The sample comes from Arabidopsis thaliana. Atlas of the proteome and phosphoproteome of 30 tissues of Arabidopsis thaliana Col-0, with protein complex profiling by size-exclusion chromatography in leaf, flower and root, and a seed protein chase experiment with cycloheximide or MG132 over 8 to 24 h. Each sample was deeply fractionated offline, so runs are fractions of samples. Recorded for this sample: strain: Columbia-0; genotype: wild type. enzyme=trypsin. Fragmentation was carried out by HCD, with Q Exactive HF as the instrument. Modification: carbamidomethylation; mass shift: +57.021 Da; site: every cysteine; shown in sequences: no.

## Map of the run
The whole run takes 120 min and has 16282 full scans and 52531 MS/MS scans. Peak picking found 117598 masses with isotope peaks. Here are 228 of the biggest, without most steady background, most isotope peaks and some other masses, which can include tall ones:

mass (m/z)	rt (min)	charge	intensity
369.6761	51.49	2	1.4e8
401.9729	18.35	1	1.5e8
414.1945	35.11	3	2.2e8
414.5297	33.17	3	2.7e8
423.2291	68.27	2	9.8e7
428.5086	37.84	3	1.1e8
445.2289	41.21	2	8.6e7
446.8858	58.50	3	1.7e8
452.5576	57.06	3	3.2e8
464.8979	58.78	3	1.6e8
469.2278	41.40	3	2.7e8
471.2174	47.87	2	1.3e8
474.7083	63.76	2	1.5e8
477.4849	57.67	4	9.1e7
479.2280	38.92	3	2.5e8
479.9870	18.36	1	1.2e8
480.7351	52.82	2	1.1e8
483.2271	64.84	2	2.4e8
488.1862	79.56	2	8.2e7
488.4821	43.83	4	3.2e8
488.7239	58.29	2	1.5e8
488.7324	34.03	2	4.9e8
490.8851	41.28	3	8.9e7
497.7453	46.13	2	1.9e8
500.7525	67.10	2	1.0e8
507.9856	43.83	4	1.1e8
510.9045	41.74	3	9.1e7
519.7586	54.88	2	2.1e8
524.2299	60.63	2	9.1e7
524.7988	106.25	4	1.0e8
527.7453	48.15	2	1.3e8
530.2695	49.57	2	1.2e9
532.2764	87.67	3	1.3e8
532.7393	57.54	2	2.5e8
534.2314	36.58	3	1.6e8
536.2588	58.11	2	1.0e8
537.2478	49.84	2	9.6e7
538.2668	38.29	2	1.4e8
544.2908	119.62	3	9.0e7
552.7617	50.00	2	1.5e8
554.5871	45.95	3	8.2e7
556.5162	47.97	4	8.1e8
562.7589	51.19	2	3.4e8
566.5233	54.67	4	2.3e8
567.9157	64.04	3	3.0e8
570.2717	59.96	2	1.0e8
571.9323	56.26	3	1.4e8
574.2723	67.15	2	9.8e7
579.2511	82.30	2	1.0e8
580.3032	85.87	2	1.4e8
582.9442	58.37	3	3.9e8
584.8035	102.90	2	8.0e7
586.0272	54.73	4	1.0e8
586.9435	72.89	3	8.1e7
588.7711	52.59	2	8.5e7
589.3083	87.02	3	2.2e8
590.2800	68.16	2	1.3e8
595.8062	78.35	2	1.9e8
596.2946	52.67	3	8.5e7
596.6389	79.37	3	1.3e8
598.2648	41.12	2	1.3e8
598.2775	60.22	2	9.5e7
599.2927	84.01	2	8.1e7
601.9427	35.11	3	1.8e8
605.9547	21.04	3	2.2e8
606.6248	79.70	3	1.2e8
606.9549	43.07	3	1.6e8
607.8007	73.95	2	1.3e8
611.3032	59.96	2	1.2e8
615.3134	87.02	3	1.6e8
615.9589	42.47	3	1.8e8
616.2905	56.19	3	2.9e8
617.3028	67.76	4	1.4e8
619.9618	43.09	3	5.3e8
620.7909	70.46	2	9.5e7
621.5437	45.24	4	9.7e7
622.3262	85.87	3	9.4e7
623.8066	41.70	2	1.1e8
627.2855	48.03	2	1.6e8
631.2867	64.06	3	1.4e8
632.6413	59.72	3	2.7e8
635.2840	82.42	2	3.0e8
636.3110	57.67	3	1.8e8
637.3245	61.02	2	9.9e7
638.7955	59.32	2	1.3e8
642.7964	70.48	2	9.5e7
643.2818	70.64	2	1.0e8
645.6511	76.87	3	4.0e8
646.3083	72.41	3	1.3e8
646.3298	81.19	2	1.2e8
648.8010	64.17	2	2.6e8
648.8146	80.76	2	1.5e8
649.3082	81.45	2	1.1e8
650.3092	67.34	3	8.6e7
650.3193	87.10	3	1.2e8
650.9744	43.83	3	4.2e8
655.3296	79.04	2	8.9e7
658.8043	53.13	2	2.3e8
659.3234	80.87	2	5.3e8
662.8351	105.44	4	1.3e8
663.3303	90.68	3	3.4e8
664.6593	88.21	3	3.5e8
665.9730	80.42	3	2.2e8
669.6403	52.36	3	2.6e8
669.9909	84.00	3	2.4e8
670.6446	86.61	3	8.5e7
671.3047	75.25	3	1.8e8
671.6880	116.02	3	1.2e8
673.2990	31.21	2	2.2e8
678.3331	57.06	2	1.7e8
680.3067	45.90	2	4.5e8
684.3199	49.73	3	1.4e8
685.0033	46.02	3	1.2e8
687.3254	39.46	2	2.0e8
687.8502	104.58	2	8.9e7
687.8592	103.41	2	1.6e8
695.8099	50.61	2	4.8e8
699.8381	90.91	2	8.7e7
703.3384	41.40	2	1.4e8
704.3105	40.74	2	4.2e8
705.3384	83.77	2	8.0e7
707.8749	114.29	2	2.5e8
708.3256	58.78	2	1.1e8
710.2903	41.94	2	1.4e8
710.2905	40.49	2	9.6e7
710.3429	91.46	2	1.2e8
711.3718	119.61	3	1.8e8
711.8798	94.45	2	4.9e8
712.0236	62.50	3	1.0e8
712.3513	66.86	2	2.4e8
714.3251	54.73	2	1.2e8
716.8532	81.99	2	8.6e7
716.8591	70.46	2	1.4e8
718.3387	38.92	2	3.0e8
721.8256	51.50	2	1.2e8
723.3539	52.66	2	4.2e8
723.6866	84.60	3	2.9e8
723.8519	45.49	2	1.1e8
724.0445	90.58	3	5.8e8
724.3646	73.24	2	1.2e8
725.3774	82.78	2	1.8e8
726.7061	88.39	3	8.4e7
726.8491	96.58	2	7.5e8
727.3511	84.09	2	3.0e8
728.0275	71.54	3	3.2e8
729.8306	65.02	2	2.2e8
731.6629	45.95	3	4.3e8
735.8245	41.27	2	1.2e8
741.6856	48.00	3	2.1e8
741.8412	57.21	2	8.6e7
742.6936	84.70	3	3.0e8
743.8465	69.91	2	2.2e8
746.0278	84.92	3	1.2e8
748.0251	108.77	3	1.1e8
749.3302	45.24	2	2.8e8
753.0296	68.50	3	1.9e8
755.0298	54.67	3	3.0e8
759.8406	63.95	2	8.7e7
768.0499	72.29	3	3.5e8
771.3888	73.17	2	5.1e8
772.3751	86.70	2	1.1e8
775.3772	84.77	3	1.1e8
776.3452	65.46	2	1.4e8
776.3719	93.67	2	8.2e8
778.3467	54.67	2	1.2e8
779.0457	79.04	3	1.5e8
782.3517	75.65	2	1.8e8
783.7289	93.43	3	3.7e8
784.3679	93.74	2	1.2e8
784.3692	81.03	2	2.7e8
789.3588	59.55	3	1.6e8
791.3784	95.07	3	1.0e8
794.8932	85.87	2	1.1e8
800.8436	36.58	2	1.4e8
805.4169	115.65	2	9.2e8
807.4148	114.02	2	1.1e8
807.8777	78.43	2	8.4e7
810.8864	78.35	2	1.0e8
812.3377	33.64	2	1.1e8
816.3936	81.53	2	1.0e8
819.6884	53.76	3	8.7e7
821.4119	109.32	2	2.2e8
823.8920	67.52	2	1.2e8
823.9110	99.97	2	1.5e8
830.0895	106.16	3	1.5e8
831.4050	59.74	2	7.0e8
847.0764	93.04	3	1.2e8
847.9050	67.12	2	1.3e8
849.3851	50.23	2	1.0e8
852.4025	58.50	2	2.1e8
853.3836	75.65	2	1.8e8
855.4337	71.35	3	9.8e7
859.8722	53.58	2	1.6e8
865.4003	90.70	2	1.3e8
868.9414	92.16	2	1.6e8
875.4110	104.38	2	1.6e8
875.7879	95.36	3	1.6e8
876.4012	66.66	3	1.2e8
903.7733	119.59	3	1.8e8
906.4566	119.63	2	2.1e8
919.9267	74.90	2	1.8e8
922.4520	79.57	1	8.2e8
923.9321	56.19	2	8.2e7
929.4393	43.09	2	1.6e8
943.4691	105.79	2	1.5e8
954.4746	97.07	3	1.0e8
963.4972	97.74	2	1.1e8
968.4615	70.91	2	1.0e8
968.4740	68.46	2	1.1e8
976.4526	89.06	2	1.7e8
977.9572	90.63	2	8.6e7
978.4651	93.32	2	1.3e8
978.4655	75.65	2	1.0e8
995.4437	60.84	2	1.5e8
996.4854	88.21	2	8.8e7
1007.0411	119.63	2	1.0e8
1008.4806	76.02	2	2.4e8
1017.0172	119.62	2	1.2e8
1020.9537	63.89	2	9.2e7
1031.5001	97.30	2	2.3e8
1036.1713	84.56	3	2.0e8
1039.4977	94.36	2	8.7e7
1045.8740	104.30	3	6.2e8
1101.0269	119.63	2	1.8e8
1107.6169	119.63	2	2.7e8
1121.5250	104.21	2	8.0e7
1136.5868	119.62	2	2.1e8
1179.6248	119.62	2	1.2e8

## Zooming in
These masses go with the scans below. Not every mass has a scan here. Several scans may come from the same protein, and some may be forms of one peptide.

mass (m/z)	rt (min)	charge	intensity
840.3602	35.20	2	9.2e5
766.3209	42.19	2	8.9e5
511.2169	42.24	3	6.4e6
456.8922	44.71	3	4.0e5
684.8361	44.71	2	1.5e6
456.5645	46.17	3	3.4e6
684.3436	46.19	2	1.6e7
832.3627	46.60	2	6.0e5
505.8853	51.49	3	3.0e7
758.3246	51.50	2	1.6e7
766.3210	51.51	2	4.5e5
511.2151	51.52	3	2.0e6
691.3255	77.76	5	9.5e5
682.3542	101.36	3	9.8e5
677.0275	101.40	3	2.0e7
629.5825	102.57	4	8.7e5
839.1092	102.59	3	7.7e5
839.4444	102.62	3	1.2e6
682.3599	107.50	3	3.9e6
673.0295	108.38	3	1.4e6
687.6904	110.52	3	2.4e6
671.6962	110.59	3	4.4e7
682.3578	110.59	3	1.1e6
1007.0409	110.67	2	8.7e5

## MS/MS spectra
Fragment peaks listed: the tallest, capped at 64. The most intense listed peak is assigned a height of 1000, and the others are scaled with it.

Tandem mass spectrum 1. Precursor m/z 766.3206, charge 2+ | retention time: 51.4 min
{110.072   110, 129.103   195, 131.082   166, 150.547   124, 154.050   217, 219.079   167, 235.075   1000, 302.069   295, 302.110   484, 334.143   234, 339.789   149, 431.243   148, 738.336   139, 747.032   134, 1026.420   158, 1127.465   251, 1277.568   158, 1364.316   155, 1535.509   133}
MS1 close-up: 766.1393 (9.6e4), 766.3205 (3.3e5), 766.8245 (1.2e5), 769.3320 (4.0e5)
Likeliest peptide: SM[Oxidation]VATSDYDDFHK (prob. 0.90)
Protein: Ent-kaurene oxidase, chloroplastic (KO, Q93ZB2)
Fragment assignments:
110.072,immonium H
129.103,y1-18
235.075,b2
334.143,b3
431.243,y3
1026.420,y8
1127.465,y9

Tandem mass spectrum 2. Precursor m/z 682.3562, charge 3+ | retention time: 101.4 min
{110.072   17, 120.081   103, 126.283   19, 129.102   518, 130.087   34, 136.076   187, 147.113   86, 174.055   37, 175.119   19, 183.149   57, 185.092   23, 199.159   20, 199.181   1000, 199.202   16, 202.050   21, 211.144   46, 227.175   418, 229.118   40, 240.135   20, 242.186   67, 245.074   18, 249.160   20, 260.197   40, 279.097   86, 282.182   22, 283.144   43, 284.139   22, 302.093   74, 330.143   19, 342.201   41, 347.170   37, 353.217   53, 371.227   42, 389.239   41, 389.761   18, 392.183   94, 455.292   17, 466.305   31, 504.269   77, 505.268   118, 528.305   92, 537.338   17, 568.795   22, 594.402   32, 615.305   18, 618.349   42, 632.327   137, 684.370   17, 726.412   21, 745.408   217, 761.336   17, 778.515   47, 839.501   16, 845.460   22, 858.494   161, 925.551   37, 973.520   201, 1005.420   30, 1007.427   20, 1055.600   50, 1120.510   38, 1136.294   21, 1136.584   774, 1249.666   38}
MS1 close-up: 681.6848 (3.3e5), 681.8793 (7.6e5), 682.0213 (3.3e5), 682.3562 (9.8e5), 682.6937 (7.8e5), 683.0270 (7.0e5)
Likeliest peptide: IKPLAALAM[Oxidation]IDEGELDW[Oxidation]K (prob. 0.35); else anything else (prob. 0.65)
Protein: Soluble inorganic pyrophosphatase 6, chloroplastic (PPA6, Q9LXC9), if the peptide is right
Fragment assignments:
129.102,y1-18
130.087,y1-17
147.113,y1
242.186,b2
389.761,b8^2
778.515,b8
925.551,b9
1007.427,y8
1120.510,y9

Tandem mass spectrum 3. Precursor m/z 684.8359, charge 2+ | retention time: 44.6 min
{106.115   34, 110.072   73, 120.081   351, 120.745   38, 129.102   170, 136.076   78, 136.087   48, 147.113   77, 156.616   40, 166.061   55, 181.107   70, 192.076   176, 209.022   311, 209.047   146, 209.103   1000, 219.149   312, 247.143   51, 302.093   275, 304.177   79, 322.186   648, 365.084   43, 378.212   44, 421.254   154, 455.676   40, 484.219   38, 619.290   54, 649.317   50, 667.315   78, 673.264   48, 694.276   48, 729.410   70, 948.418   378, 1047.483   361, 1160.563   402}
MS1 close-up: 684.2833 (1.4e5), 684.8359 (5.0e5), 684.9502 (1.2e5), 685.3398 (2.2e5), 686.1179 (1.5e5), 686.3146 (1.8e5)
Likeliest peptide: AHLVN[Deamidated]DVEDVEK (prob. 0.90)
Protein: Soluble inorganic pyrophosphatase 6, chloroplastic (PPA6, Q9LXC9)
Fragment assignments:
110.072,immonium H
129.102,y1-18
147.113,y1
181.107,a2
209.103,b2
304.177,b3-18
322.186,b3
421.254,b4
619.290,y5
649.317,y11^2
948.418,y8
1047.483,y9
1160.563,y10

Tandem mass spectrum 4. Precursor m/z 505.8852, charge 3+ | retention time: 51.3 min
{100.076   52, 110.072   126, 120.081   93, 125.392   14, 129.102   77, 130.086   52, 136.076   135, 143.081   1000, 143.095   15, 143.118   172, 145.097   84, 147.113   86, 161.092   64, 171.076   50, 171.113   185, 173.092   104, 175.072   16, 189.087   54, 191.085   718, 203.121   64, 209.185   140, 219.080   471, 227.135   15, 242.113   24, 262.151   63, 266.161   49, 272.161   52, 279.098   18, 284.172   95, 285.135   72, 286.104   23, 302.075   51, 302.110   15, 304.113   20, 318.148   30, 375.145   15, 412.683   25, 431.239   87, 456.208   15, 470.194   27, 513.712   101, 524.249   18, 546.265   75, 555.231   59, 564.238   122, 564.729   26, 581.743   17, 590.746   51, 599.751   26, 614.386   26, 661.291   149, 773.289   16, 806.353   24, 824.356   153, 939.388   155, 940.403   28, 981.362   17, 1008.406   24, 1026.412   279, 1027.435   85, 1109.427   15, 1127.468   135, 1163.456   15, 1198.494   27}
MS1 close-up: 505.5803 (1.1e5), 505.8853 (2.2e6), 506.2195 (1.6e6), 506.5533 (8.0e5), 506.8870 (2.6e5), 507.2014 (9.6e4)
Relative to scan 1, this peptide measures about 15.99 Da lighter. The peaks in common include scan 1's y3, y8 and y9. Shifted by that mass: scan 1's b2 to 219.080, b3 to 318.148.
Likeliest peptide: SMVATSDYDDFHK (prob. 0.99)
Protein: Ent-kaurene oxidase, chloroplastic (KO, Q93ZB2)
Fragment assignments:
110.072,immonium H
120.081,immonium F
129.102,y1-18
130.086,y1-17
136.076,immonium Y
143.118,VA-28 internal
145.097,AT-28 internal
147.113,y1
161.092,TS-28 internal
171.076,TS-18 internal
171.113,VA internal
173.092,AT internal
189.087,TS internal
191.085,a2
219.080,b2
266.161,y2-18
272.161,VAT internal
279.098,DY internal
284.172,y2
285.135,FH internal
286.104,TSD-18 internal
304.113,TSD internal
318.148,b3
412.683,y6^2
431.239,y3
470.194,y7^2
513.712,y8^2
546.265,y4
555.231,y9-18^2
564.238,y9^2
590.746,y10-18^2
599.751,y10^2
661.291,y5
806.353,y6-18
824.356,y6
939.388,y7
1008.406,y8-18
1026.412,y8
1127.468,y9
1198.494,y10

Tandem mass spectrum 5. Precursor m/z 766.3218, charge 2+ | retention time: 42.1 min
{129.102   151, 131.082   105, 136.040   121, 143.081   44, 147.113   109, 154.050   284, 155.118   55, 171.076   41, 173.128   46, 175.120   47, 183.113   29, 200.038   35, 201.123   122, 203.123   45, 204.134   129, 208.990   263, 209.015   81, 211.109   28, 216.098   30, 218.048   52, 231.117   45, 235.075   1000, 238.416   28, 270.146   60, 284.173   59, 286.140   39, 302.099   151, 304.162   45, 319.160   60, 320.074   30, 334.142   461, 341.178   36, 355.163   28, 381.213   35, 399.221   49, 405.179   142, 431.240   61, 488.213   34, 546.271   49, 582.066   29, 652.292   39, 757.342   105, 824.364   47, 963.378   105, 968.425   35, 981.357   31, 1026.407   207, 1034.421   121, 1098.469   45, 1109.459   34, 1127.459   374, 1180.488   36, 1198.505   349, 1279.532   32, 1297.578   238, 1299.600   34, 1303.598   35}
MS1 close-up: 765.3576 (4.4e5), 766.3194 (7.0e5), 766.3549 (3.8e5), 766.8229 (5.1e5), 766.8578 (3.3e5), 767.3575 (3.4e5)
The same precursor as scan 1, but 9 min earlier. Recurring here: that scan's b2, b3, y3, y8 and y9.
Likeliest peptide: SM[Oxidation]VATSDYDDFHK (prob. 0.99)
Protein: Ent-kaurene oxidase, chloroplastic (KO, Q93ZB2)
Fragment assignments:
129.102,y1-18
147.113,y1
171.076,b2-64
235.075,b2
270.146,b3-64
284.173,y2
334.142,b3
405.179,b4
431.240,y3
488.213,b5-18
546.271,y4
824.364,y6
1026.407,y8
1109.459,y9-18
1127.459,y9
1180.488,y10-18
1198.505,y10
1297.578,y11

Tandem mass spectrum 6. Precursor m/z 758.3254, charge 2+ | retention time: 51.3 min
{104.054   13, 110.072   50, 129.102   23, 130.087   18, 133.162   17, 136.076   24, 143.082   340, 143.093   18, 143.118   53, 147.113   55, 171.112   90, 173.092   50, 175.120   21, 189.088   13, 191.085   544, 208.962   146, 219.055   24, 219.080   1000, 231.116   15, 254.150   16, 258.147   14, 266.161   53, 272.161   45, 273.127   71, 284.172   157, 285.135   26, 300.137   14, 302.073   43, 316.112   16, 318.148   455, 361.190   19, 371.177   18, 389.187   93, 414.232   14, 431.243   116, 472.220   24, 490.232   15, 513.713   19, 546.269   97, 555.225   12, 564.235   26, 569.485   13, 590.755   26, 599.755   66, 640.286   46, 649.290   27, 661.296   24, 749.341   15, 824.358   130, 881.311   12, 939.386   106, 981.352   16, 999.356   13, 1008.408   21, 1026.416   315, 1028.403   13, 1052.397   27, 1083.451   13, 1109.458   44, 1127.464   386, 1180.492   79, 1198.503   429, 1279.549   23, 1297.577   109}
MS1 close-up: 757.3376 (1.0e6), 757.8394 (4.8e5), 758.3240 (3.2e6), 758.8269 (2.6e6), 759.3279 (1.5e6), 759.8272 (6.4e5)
Same neutral mass as scan 4, at another charge and at about the same time. Recurring here: scan 4's y6, y7, y8, y8^2, y9, y9^2, y10 and y10^2.
Likeliest peptide: SMVATSDYDDFHK (prob. 0.99)
Protein: Ent-kaurene oxidase, chloroplastic (KO, Q93ZB2)
Fragment assignments:
104.054,immonium M
110.072,immonium H
129.102,y1-18
130.087,y1-17
136.076,immonium Y
143.118,VA-28 internal
147.113,y1
171.112,VA internal
173.092,AT internal
189.088,TS internal
191.085,a2
219.080,b2
231.116,MV internal
254.150,VAT-18 internal
266.161,y2-18
272.161,VAT internal
284.172,y2
285.135,FH internal
300.137,b3-18
318.148,b3
361.190,a4
371.177,b4-18
389.187,b4
431.243,y3
472.220,b5-18
490.232,b5
513.713,y8^2
546.269,y4
564.235,y9^2
590.755,y10-18^2
599.755,y10^2
640.286,y11-18^2
649.290,y11^2
661.296,y5
824.358,y6
939.386,y7
1008.408,y8-18
1026.416,y8
1109.458,y9-18
1127.464,y9
1180.492,y10-18
1198.503,y10
1279.549,y11-18
1297.577,y11

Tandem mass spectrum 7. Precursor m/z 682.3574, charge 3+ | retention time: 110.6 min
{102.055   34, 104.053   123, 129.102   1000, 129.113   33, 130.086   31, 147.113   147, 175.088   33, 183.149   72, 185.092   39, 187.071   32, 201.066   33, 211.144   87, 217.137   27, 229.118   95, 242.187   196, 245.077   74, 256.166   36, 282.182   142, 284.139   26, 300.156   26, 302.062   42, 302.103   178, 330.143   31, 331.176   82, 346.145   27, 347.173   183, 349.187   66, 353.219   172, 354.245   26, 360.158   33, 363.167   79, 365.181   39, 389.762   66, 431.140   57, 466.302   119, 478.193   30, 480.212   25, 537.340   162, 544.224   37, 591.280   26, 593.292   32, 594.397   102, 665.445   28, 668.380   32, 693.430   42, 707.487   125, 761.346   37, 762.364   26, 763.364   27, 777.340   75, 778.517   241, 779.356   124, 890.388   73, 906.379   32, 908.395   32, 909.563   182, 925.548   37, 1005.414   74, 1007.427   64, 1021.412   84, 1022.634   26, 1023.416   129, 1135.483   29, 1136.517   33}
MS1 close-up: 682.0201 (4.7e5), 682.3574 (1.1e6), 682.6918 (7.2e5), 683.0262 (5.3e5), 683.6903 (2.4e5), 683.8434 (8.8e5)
Likeliest peptide: IKPLAALAMIDEGELDW[Dioxidation]K (prob. 0.90)
Protein: Soluble inorganic pyrophosphatase 6, chloroplastic (PPA6, Q9LXC9)
Fragment assignments:
102.055,immonium E
104.053,immonium M
129.102,y1-18
130.086,y1-17
147.113,y1
242.187,b2
256.166,LAA internal
282.182,PLA internal
300.156,GEL internal
347.173,y2-18
353.219,PLAA internal
354.245,b7^2
360.158,MID internal
365.181,y2
389.762,b8^2
431.140,DEGE internal
466.302,PLAAL internal
480.212,y3
537.340,PLAALA internal
593.292,y4
594.397,b6
707.487,b7
761.346,y6-18
778.517,b8
779.356,y6
890.388,y7-18
908.395,y7
909.563,b9
1005.414,y8-18
1022.634,b10
1023.416,y8
1136.517,y9

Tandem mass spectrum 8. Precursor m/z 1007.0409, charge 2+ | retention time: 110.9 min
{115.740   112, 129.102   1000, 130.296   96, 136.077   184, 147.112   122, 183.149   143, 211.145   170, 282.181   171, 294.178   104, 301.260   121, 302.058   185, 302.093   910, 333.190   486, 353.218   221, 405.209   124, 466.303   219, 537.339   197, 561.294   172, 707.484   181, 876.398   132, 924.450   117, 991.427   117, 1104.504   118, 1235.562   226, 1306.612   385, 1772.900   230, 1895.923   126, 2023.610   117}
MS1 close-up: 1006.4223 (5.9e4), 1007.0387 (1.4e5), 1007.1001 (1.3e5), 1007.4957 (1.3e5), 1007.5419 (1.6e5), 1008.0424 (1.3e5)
Relative to scan 7, this peptide measures about 31.98 Da lighter. Recurring here: that scan's b7 and y1. Shifted by that mass: that scan's y2 to 333.190, y7 to 876.398, y8 to 991.427.
Likeliest peptide: IKPLAALAMIDEGELDWK (prob. 0.90)
Protein: Soluble inorganic pyrophosphatase 6, chloroplastic (PPA6, Q9LXC9)
Fragment assignments:
129.102,y1-18
147.112,y1
282.181,PLA internal
333.190,y2
353.218,PLAA internal
466.303,PLAAL internal
537.339,PLAALA internal
561.294,y4
707.484,b7
876.398,y7
991.427,y8
1104.504,y9
1235.562,y10
1306.612,y11

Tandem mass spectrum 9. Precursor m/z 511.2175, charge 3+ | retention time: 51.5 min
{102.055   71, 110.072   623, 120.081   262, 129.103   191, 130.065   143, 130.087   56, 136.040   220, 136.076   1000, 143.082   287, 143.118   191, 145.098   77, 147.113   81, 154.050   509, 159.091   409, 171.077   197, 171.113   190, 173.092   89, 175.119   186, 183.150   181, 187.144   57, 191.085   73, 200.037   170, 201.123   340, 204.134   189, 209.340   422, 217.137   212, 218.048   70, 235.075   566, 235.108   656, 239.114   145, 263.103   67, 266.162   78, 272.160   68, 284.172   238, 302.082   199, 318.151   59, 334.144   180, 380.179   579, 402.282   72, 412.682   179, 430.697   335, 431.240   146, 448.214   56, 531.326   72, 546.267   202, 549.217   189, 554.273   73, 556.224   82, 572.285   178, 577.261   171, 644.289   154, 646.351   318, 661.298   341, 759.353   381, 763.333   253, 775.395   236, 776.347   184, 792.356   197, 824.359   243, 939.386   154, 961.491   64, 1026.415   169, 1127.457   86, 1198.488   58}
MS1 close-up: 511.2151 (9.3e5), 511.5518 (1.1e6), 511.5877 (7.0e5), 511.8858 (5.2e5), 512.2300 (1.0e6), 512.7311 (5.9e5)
The same neutral mass as scan 5, in a different charge state, but 9 min later. Shared peaks include scan 5's b3, y1, y2, y3, y4, y6, y8 and y9.
Likeliest peptide: SM[Oxidation]VATSDYDDFHK (prob. 0.99)
Protein: Ent-kaurene oxidase, chloroplastic (KO, Q93ZB2)
Fragment assignments:
110.072,immonium H
120.081,immonium F
129.103,y1-18
130.087,y1-17
136.076,immonium Y
147.113,y1
171.077,b2-64
235.075,b2
266.162,y2-18
272.160,VAT internal
284.172,y2
318.151,M[Oxidation]VA internal
334.144,b3
412.682,y6^2
431.240,y3
546.267,y4
644.289,b7-64
661.298,y5
824.359,y6
939.386,y7
1026.415,y8
1127.457,y9

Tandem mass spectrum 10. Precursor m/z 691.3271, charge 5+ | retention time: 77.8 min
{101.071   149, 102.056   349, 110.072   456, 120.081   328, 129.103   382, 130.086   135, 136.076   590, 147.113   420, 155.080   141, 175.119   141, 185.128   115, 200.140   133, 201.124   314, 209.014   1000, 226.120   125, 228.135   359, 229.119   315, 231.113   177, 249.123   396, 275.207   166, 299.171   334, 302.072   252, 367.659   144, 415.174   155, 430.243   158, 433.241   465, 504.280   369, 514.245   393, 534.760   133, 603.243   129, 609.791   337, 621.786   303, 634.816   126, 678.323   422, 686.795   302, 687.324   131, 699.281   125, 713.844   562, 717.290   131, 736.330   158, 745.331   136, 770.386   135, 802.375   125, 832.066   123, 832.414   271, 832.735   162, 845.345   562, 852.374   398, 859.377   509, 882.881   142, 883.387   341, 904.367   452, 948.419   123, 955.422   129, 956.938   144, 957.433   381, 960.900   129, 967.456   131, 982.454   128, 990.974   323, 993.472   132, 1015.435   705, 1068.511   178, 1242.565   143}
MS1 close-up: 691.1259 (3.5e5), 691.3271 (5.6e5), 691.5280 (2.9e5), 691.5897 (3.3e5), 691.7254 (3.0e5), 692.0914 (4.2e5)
Likeliest peptide: YAHEDTQIGGYHVPAGSEIAINIYGCNMDKK at M+1 (prob. 0.90)
Protein: Ent-kaurene oxidase, chloroplastic (KO, Q93ZB2)
Fragment assignments:
101.071,immonium Q
102.056,immonium E
110.072,immonium H
129.103,y1-18
130.086,y1-17
136.076,immonium Y
147.113,y1
226.120,PAG internal
228.135,IGG internal
275.207,y2
299.171,QIG internal
415.174,GGYH internal
504.280,INIY internal
621.786,y10^2
678.323,y11^2
686.795,b12^2
699.281,b6-18
713.844,y12^2
717.290,b6
736.330,b13^2
770.386,y13^2
832.066,y23^3
845.345,b7
852.374,y7
883.387,b17-18^2
948.419,b18-17^2
956.938,b18^2
957.433,b18^2 M+1
982.454,y18-17^2
990.974,y18^2
1015.435,b9
1242.565,y10

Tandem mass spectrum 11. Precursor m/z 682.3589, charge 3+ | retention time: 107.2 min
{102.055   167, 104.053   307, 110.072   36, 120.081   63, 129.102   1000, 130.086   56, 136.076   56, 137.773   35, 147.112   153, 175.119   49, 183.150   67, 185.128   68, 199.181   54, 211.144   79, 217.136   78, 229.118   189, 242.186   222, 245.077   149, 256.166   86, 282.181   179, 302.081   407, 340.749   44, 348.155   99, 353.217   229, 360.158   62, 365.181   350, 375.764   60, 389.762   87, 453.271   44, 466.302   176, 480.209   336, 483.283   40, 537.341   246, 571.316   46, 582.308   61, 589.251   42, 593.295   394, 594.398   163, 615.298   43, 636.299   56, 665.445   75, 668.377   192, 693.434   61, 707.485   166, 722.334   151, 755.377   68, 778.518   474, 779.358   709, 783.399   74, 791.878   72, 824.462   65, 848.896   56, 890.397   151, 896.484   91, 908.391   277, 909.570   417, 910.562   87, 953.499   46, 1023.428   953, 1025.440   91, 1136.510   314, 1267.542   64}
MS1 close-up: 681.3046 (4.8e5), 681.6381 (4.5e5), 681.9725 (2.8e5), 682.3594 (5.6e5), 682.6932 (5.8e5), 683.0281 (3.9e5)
Same precursor as scan 7, but 3 min earlier. Shared peaks include that scan's y1, y2, y3, y4, y6, y7, y8 and y9.
Likeliest peptide: IKPLAALAMIDEGELDW[Dioxidation]K (prob. 0.90)
Protein: Soluble inorganic pyrophosphatase 6, chloroplastic (PPA6, Q9LXC9)
Fragment assignments:
102.055,immonium E
104.053,immonium M
129.102,y1-18
130.086,y1-17
147.112,y1
183.150,PL-28 internal
185.128,LA internal
211.144,PL internal
229.118,ID internal
242.186,b2
245.077,DE internal
256.166,LAA internal
282.181,PLA internal
348.155,y2-17
353.217,PLAA internal
360.158,MID internal
365.181,y2
389.762,b8^2
466.302,PLAAL internal
480.209,y3
537.341,PLAALA internal
593.295,y4
594.398,b6
707.485,b7
722.334,y5
778.518,b8
779.358,y6
890.397,y7-18
908.391,y7
909.570,b9
1023.428,y8
1136.510,y9
1267.542,y10

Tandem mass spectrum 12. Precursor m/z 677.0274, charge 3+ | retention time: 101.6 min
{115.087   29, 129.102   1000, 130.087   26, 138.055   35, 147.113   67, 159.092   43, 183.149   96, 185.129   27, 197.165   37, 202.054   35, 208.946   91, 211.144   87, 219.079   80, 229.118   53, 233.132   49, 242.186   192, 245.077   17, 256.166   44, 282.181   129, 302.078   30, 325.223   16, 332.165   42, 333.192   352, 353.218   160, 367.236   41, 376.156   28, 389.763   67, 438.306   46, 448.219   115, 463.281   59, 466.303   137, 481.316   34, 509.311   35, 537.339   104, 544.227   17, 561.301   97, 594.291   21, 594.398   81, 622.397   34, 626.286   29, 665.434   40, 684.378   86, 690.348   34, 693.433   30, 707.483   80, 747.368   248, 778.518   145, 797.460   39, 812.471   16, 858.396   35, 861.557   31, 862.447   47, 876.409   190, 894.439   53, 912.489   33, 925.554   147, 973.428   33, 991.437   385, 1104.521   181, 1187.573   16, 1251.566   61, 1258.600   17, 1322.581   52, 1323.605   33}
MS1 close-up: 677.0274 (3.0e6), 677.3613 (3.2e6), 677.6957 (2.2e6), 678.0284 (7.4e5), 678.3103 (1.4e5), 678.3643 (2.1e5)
Relative to scan 8, this peptide measures about 15.99 Da heavier. The peaks in common include scan 8's b7, y1, y2, y4, y7, y8 and y9. Moved by the same mass: scan 8's y10 to 1251.566, y11 to 1322.581.
Likeliest peptide: IKPLAALAM[Oxidation]IDEGELDWK (prob. 0.99)
Protein: Soluble inorganic pyrophosphatase 6, chloroplastic (PPA6, Q9LXC9)
Fragment assignments:
129.102,y1-18
130.087,y1-17
147.113,y1
159.092,immonium W
183.149,PL-28 internal
185.129,LA internal
211.144,PL internal
219.079,AM[Oxidation] internal
229.118,ID internal
242.186,b2
245.077,DE internal
256.166,LAA internal
282.181,PLA internal
332.165,LAM[Oxidation] internal
333.192,y2
353.218,PLAA internal
376.156,M[Oxidation]ID internal
389.763,b8^2
448.219,y3
463.281,b9^2
466.303,PLAAL internal
537.339,PLAALA internal
561.301,y4
594.398,b6
626.286,y10^2
690.348,y5
707.483,b7
747.368,y6
778.518,b8
858.396,y7-18
861.557,b9-64
876.409,y7
925.554,b9
973.428,y8-18
991.437,y8
1104.521,y9
1251.566,y10
1258.600,y11-64
1322.581,y11

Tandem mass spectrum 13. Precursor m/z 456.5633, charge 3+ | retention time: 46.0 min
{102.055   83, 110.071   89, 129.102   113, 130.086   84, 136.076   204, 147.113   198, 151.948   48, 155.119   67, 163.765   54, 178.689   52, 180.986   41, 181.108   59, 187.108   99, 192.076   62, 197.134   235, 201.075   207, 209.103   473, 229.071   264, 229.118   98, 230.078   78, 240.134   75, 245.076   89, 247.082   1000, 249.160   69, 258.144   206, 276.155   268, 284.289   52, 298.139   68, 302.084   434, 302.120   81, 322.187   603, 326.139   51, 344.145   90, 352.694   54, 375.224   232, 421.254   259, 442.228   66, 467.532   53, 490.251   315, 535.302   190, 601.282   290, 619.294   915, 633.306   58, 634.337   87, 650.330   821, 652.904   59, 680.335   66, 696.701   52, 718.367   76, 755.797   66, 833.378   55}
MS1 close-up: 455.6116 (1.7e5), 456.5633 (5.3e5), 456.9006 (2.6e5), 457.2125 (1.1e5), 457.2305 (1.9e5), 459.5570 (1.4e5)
Compared with scan 3, this peptide measures about 0.99 Da lighter. The peaks in common include scan 3's b2, b3, b4, y1 and y5.
Likeliest peptide: AHLVNDVEDVEK (prob. 0.99)
Protein: Soluble inorganic pyrophosphatase 6, chloroplastic (PPA6, Q9LXC9)
Fragment assignments:
102.055,immonium E
110.071,immonium H
129.102,y1-18
130.086,y1-17
147.113,y1
181.108,a2
209.103,b2
229.118,VE internal
230.078,ND internal
245.076,ED internal
258.144,y2-18
276.155,y2
322.187,b3
344.145,DVE internal
375.224,y3
421.254,b4
442.228,LVND internal
490.251,y4
535.302,b5
601.282,y5-18
619.294,y5
633.306,b6-17
650.330,b6
718.367,y6
833.378,y7

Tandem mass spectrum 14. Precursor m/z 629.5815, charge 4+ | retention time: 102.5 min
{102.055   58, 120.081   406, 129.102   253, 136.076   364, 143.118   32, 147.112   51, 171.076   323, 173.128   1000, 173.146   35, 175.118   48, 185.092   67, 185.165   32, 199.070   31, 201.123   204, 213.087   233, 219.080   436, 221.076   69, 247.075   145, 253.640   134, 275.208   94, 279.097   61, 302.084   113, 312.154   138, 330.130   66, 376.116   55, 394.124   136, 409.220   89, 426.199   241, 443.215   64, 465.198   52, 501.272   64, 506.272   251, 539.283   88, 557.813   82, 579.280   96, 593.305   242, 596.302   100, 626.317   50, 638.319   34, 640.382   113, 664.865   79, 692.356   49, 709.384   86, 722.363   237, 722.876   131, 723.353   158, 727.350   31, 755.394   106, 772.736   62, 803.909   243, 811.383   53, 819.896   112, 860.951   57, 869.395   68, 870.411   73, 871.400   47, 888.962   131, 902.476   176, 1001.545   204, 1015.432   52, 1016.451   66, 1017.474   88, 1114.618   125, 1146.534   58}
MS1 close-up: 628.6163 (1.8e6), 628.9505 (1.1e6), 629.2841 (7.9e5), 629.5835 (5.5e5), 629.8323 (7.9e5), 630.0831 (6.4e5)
Likeliest peptide: SLPDVNLGLYDDVIVFDHVEKK (prob. 0.99)
Protein: Anthranilate synthase alpha subunit 2, chloroplastic (ASA2, P32069)
Fragment assignments:
102.055,immonium E
120.081,immonium F
129.102,y1-18
136.076,immonium Y
147.112,y1
173.128,a2
185.092,PD-28 internal
201.123,b2
213.087,PD internal
275.208,y2
279.097,YD internal
312.154,PDV internal
330.130,DDV internal
394.124,YDD internal
426.199,PDVN internal
443.215,DDVI internal
501.272,y8^2
539.283,PDVNL internal
557.813,y9^2
596.302,PDVNLG internal
626.317,b6
640.382,y5
664.865,y11^2
722.363,y12^2
755.394,y6
803.909,y13^2
888.962,y15^2
902.476,y7
1001.545,y8
1114.618,y9
Probably mixed in: DMESFKEFFESPSFR, charge 3, m/z 628.28; its peaks: y1 175.118, b2 247.075, b3 376.116, y3 409.220, y4 506.272, y5 593.305

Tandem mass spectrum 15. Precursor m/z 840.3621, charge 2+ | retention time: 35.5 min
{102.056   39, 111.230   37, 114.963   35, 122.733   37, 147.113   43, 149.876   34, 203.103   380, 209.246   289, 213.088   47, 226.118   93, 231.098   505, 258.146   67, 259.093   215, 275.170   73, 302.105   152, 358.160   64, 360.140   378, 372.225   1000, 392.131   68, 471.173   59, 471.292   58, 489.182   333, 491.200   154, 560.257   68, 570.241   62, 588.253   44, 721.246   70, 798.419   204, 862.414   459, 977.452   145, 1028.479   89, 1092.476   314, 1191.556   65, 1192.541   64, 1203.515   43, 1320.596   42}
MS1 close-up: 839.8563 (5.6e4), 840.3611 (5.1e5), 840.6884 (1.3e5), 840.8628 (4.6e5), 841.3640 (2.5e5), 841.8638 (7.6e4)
Likeliest peptide: TEEEVDDPM[Oxidation]M[Oxidation]VPQK (prob. 0.99)
Protein: Anthranilate synthase alpha subunit 2, chloroplastic (ASA2, P32069)
Fragment assignments:
102.056,immonium E
147.113,y1
203.103,a2
213.088,b2-18
226.118,PQ internal
231.098,b2
258.146,y2-17
259.093,EE internal
275.170,y2
358.160,EEV internal
360.140,b3
372.225,y3
392.131,PM[Oxidation]M[Oxidation] internal
471.173,b4-18
471.292,y4
489.182,b4
491.200,PM[Oxidation]M[Oxidation]V internal
560.257,a5
570.241,b5-18
588.253,b5
798.419,y7-64
862.414,y7
977.452,y8
1028.479,y9-64
1092.476,y9
1191.556,y10
1320.596,y11

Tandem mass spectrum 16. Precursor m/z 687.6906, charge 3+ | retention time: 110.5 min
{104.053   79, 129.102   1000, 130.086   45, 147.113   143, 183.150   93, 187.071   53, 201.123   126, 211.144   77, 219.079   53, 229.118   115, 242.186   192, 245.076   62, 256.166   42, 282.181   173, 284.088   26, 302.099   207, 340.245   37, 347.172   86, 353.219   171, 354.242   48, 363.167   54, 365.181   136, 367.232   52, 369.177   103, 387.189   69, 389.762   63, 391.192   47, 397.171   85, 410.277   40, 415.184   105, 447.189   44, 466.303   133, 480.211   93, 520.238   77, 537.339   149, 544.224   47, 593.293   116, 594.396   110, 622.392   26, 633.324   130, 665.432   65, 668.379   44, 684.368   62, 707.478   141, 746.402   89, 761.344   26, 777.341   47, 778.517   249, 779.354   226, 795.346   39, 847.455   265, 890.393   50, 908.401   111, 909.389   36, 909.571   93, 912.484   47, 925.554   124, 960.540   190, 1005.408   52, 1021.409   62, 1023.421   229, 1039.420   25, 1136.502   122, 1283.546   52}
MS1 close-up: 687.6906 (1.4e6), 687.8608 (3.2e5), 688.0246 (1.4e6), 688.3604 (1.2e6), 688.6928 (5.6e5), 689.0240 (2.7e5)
Relative to scan 11, this peptide measures about 16.00 Da heavier. The peaks in common include scan 11's y1, y2, y3, y4, y6, y7, y8 and y9. Moved by the same mass: scan 11's b9 to 925.554, y10 to 1283.546.
Likeliest peptide: IKPLAALAM[Oxidation]IDEGELDW[Dioxidation]K (prob. 0.90)
Protein: Soluble inorganic pyrophosphatase 6, chloroplastic (PPA6, Q9LXC9)
Fragment assignments:
104.053,immonium M
129.102,y1-18
130.086,y1-17
147.113,y1
242.186,b2
256.166,LAA internal
282.181,PLA internal
284.088,DEG-18 internal
302.099,DEG internal
347.172,y2-18
353.219,PLAA internal
354.242,b7^2
365.181,y2
389.762,b8^2
410.277,KPLA internal
415.184,IDEG internal
447.189,LDW[Dioxidation] internal
466.303,PLAAL internal
480.211,y3
537.339,PLAALA internal
593.293,y4
594.396,b6
707.478,b7
761.344,y6-18
778.517,b8
779.354,y6
890.393,y7-18
908.401,y7
925.554,b9
1005.408,y8-18
1023.421,y8
1136.502,y9
1283.546,y10

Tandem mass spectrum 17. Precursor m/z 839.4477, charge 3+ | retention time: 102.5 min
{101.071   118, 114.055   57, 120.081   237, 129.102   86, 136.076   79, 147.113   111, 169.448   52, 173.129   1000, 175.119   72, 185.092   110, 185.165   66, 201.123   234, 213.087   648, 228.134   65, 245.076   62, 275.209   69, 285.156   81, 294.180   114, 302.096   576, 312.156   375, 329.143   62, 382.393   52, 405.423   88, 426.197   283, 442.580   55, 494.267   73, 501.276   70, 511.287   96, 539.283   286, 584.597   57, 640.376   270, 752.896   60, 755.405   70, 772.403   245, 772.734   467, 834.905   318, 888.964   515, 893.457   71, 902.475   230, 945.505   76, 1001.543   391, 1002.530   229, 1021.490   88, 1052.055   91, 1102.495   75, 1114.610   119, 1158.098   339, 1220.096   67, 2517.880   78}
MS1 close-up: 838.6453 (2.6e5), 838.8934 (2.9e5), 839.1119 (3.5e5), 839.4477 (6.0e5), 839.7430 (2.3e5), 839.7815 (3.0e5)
Likeliest peptide: SLPDVNLGLYDDVIVFDHVEKK at M+1 (prob. 0.90)
Protein: Anthranilate synthase alpha subunit 2, chloroplastic (ASA2, P32069)
Fragment assignments:
120.081,immonium F
129.102,y1-18
136.076,immonium Y
147.113,y1
173.129,a2
185.092,PD-28 internal
201.123,b2
213.087,PD internal
228.134,NL internal
275.209,y2
285.156,NLG internal
312.156,PDV internal
426.197,PDVN internal
494.267,b5-18
501.276,y8^2
539.283,PDVNL internal
640.376,y5
755.405,y6
772.403,y20^3
772.734,y20^3 M+1
888.964,y15^2
902.475,y7
945.505,y16^2
1001.543,y8
1002.530,y17^2
1052.055,y18^2
1158.098,y20^2

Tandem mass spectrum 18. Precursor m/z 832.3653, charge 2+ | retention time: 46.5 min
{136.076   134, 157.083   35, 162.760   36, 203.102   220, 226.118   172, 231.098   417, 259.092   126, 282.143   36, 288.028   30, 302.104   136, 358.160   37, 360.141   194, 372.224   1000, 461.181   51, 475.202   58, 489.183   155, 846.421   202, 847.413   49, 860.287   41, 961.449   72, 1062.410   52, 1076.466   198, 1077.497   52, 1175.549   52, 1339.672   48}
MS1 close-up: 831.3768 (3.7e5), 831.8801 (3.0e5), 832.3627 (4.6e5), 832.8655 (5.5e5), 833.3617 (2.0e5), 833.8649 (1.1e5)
Compared with scan 15, this peptide measures about 15.99 Da lighter. Shared peaks include scan 15's b2, b3, b4 and y3. Shifted by that mass: scan 15's y7 to 846.421, y8 to 961.449, y9 to 1076.466, y10 to 1175.549.
Likeliest peptide: TEEEVDDPM[Oxidation]MVPQK (prob. 0.55); else TEEEVDDPMM[Oxidation]VPQK (prob. 0.45)
The doubt is over which residue is modified.
Protein: Anthranilate synthase alpha subunit 2, chloroplastic (ASA2, P32069)
Fragment assignments for the leading candidate:
203.102,a2
226.118,PQ internal
231.098,b2
259.092,EE internal
358.160,EEV internal
360.141,b3
372.224,y3
475.202,PM[Oxidation]MV internal
489.183,b4
846.421,y7
961.449,y8
1076.466,y9
1175.549,y10

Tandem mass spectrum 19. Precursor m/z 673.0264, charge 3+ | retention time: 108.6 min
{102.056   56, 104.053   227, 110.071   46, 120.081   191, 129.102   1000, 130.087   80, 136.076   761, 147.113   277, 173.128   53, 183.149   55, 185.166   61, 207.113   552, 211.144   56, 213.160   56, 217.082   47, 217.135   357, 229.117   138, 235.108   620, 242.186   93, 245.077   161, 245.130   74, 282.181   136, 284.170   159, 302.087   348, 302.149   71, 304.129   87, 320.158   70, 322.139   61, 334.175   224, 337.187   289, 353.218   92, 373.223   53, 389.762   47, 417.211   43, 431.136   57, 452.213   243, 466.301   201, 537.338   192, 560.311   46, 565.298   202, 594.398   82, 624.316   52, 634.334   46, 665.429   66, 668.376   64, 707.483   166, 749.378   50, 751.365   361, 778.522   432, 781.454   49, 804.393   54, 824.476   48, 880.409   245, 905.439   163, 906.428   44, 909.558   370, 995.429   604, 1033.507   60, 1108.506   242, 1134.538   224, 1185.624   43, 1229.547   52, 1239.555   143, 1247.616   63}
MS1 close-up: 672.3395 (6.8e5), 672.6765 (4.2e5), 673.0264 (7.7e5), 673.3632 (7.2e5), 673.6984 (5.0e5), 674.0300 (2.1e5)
Against scan 8, the neutral mass is about 3.99 Da heavier. Shared peaks include scan 8's b7 and y1. Shifted by that mass: scan 8's y2 to 337.187, y4 to 565.298, y7 to 880.409, y8 to 995.429, y9 to 1108.506.
Likeliest peptide: IKPLAALAMIDEGELDW[Trp->Kynurenin]K (prob. 0.90)
Protein: Soluble inorganic pyrophosphatase 6, chloroplastic (PPA6, Q9LXC9)
Fragment assignments:
102.056,immonium E
104.053,immonium M
129.102,y1-18
130.087,y1-17
147.113,y1
242.186,b2
282.181,PLA internal
320.158,y2-17
337.187,y2
353.218,PLAA internal
389.762,b8^2
452.213,y3
466.301,PLAAL internal
537.338,PLAALA internal
565.298,y4
594.398,b6
707.483,b7
751.365,y6
778.522,b8
880.409,y7
909.558,b9
995.429,y8
1108.506,y9
1239.555,y10

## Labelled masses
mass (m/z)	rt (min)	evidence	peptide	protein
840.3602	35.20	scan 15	TEEEVDDPM[Oxidation]M[Oxidation]VPQK	ASA2
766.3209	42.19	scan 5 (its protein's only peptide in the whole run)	SM[Oxidation]VATSDYDDFHK	KO (rests on one peptide)
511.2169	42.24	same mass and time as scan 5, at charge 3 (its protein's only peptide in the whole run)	SM[Oxidation]VATSDYDDFHK	KO (rests on one peptide)
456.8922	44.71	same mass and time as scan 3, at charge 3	AHLVN[Deamidated]DVEDVEK	PPA6
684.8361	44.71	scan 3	AHLVN[Deamidated]DVEDVEK	PPA6
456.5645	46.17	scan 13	AHLVNDVEDVEK	PPA6
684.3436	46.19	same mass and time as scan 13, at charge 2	AHLVNDVEDVEK	PPA6
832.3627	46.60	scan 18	TEEEVDDPM[Oxidation]MVPQK (site uncertain)	ASA2
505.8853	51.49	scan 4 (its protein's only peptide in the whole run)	SMVATSDYDDFHK	KO (rests on one peptide)
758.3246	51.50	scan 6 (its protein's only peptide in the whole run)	SMVATSDYDDFHK	KO (rests on one peptide)
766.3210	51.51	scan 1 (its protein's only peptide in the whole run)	SM[Oxidation]VATSDYDDFHK	KO (rests on one peptide)
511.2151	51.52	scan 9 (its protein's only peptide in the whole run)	SM[Oxidation]VATSDYDDFHK	KO (rests on one peptide)
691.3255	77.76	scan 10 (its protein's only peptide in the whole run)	YAHEDTQIGGYHVPAGSEIAINIYGCNMDKK at M+1	KO (rests on one peptide)
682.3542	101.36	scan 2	IKPLAALAM[Oxidation]IDEGELDW[Oxidation]K (only a guess)	PPA6, if the peptide is right
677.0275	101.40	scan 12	IKPLAALAM[Oxidation]IDEGELDWK	PPA6
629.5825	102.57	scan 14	SLPDVNLGLYDDVIVFDHVEKK	ASA2
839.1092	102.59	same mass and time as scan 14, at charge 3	SLPDVNLGLYDDVIVFDHVEKK	ASA2
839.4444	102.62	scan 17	SLPDVNLGLYDDVIVFDHVEKK at M+1	ASA2
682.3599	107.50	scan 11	IKPLAALAMIDEGELDW[Dioxidation]K	PPA6
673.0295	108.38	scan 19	IKPLAALAMIDEGELDW[Trp->Kynurenin]K	PPA6
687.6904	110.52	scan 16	IKPLAALAM[Oxidation]IDEGELDW[Dioxidation]K	PPA6
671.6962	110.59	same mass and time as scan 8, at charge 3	IKPLAALAMIDEGELDWK	PPA6
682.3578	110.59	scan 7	IKPLAALAMIDEGELDW[Dioxidation]K	PPA6
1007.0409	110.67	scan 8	IKPLAALAMIDEGELDWK	PPA6

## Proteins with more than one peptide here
- Scans 1, 4, 5, 6, 9 and 10: 2 peptides of Ent-kaurene oxidase, chloroplastic (KO, Q93ZB2). These scans cover residues 125-137 and 387-417 of its 509 residues.
- Scans 3, 7, 8, 11, 12, 13, 16 and 19: 2 peptides of Soluble inorganic pyrophosphatase 6, chloroplastic (PPA6, Q9LXC9). These scans cover residues 195-212 and 223-234 of its 300 residues. Scan 2 may belong here too.
- Scans 14, 15, 17 and 18: 2 peptides of Anthranilate synthase alpha subunit 2, chloroplastic (ASA2, P32069). These scans cover residues 172-185 and 234-255 of its 621 residues.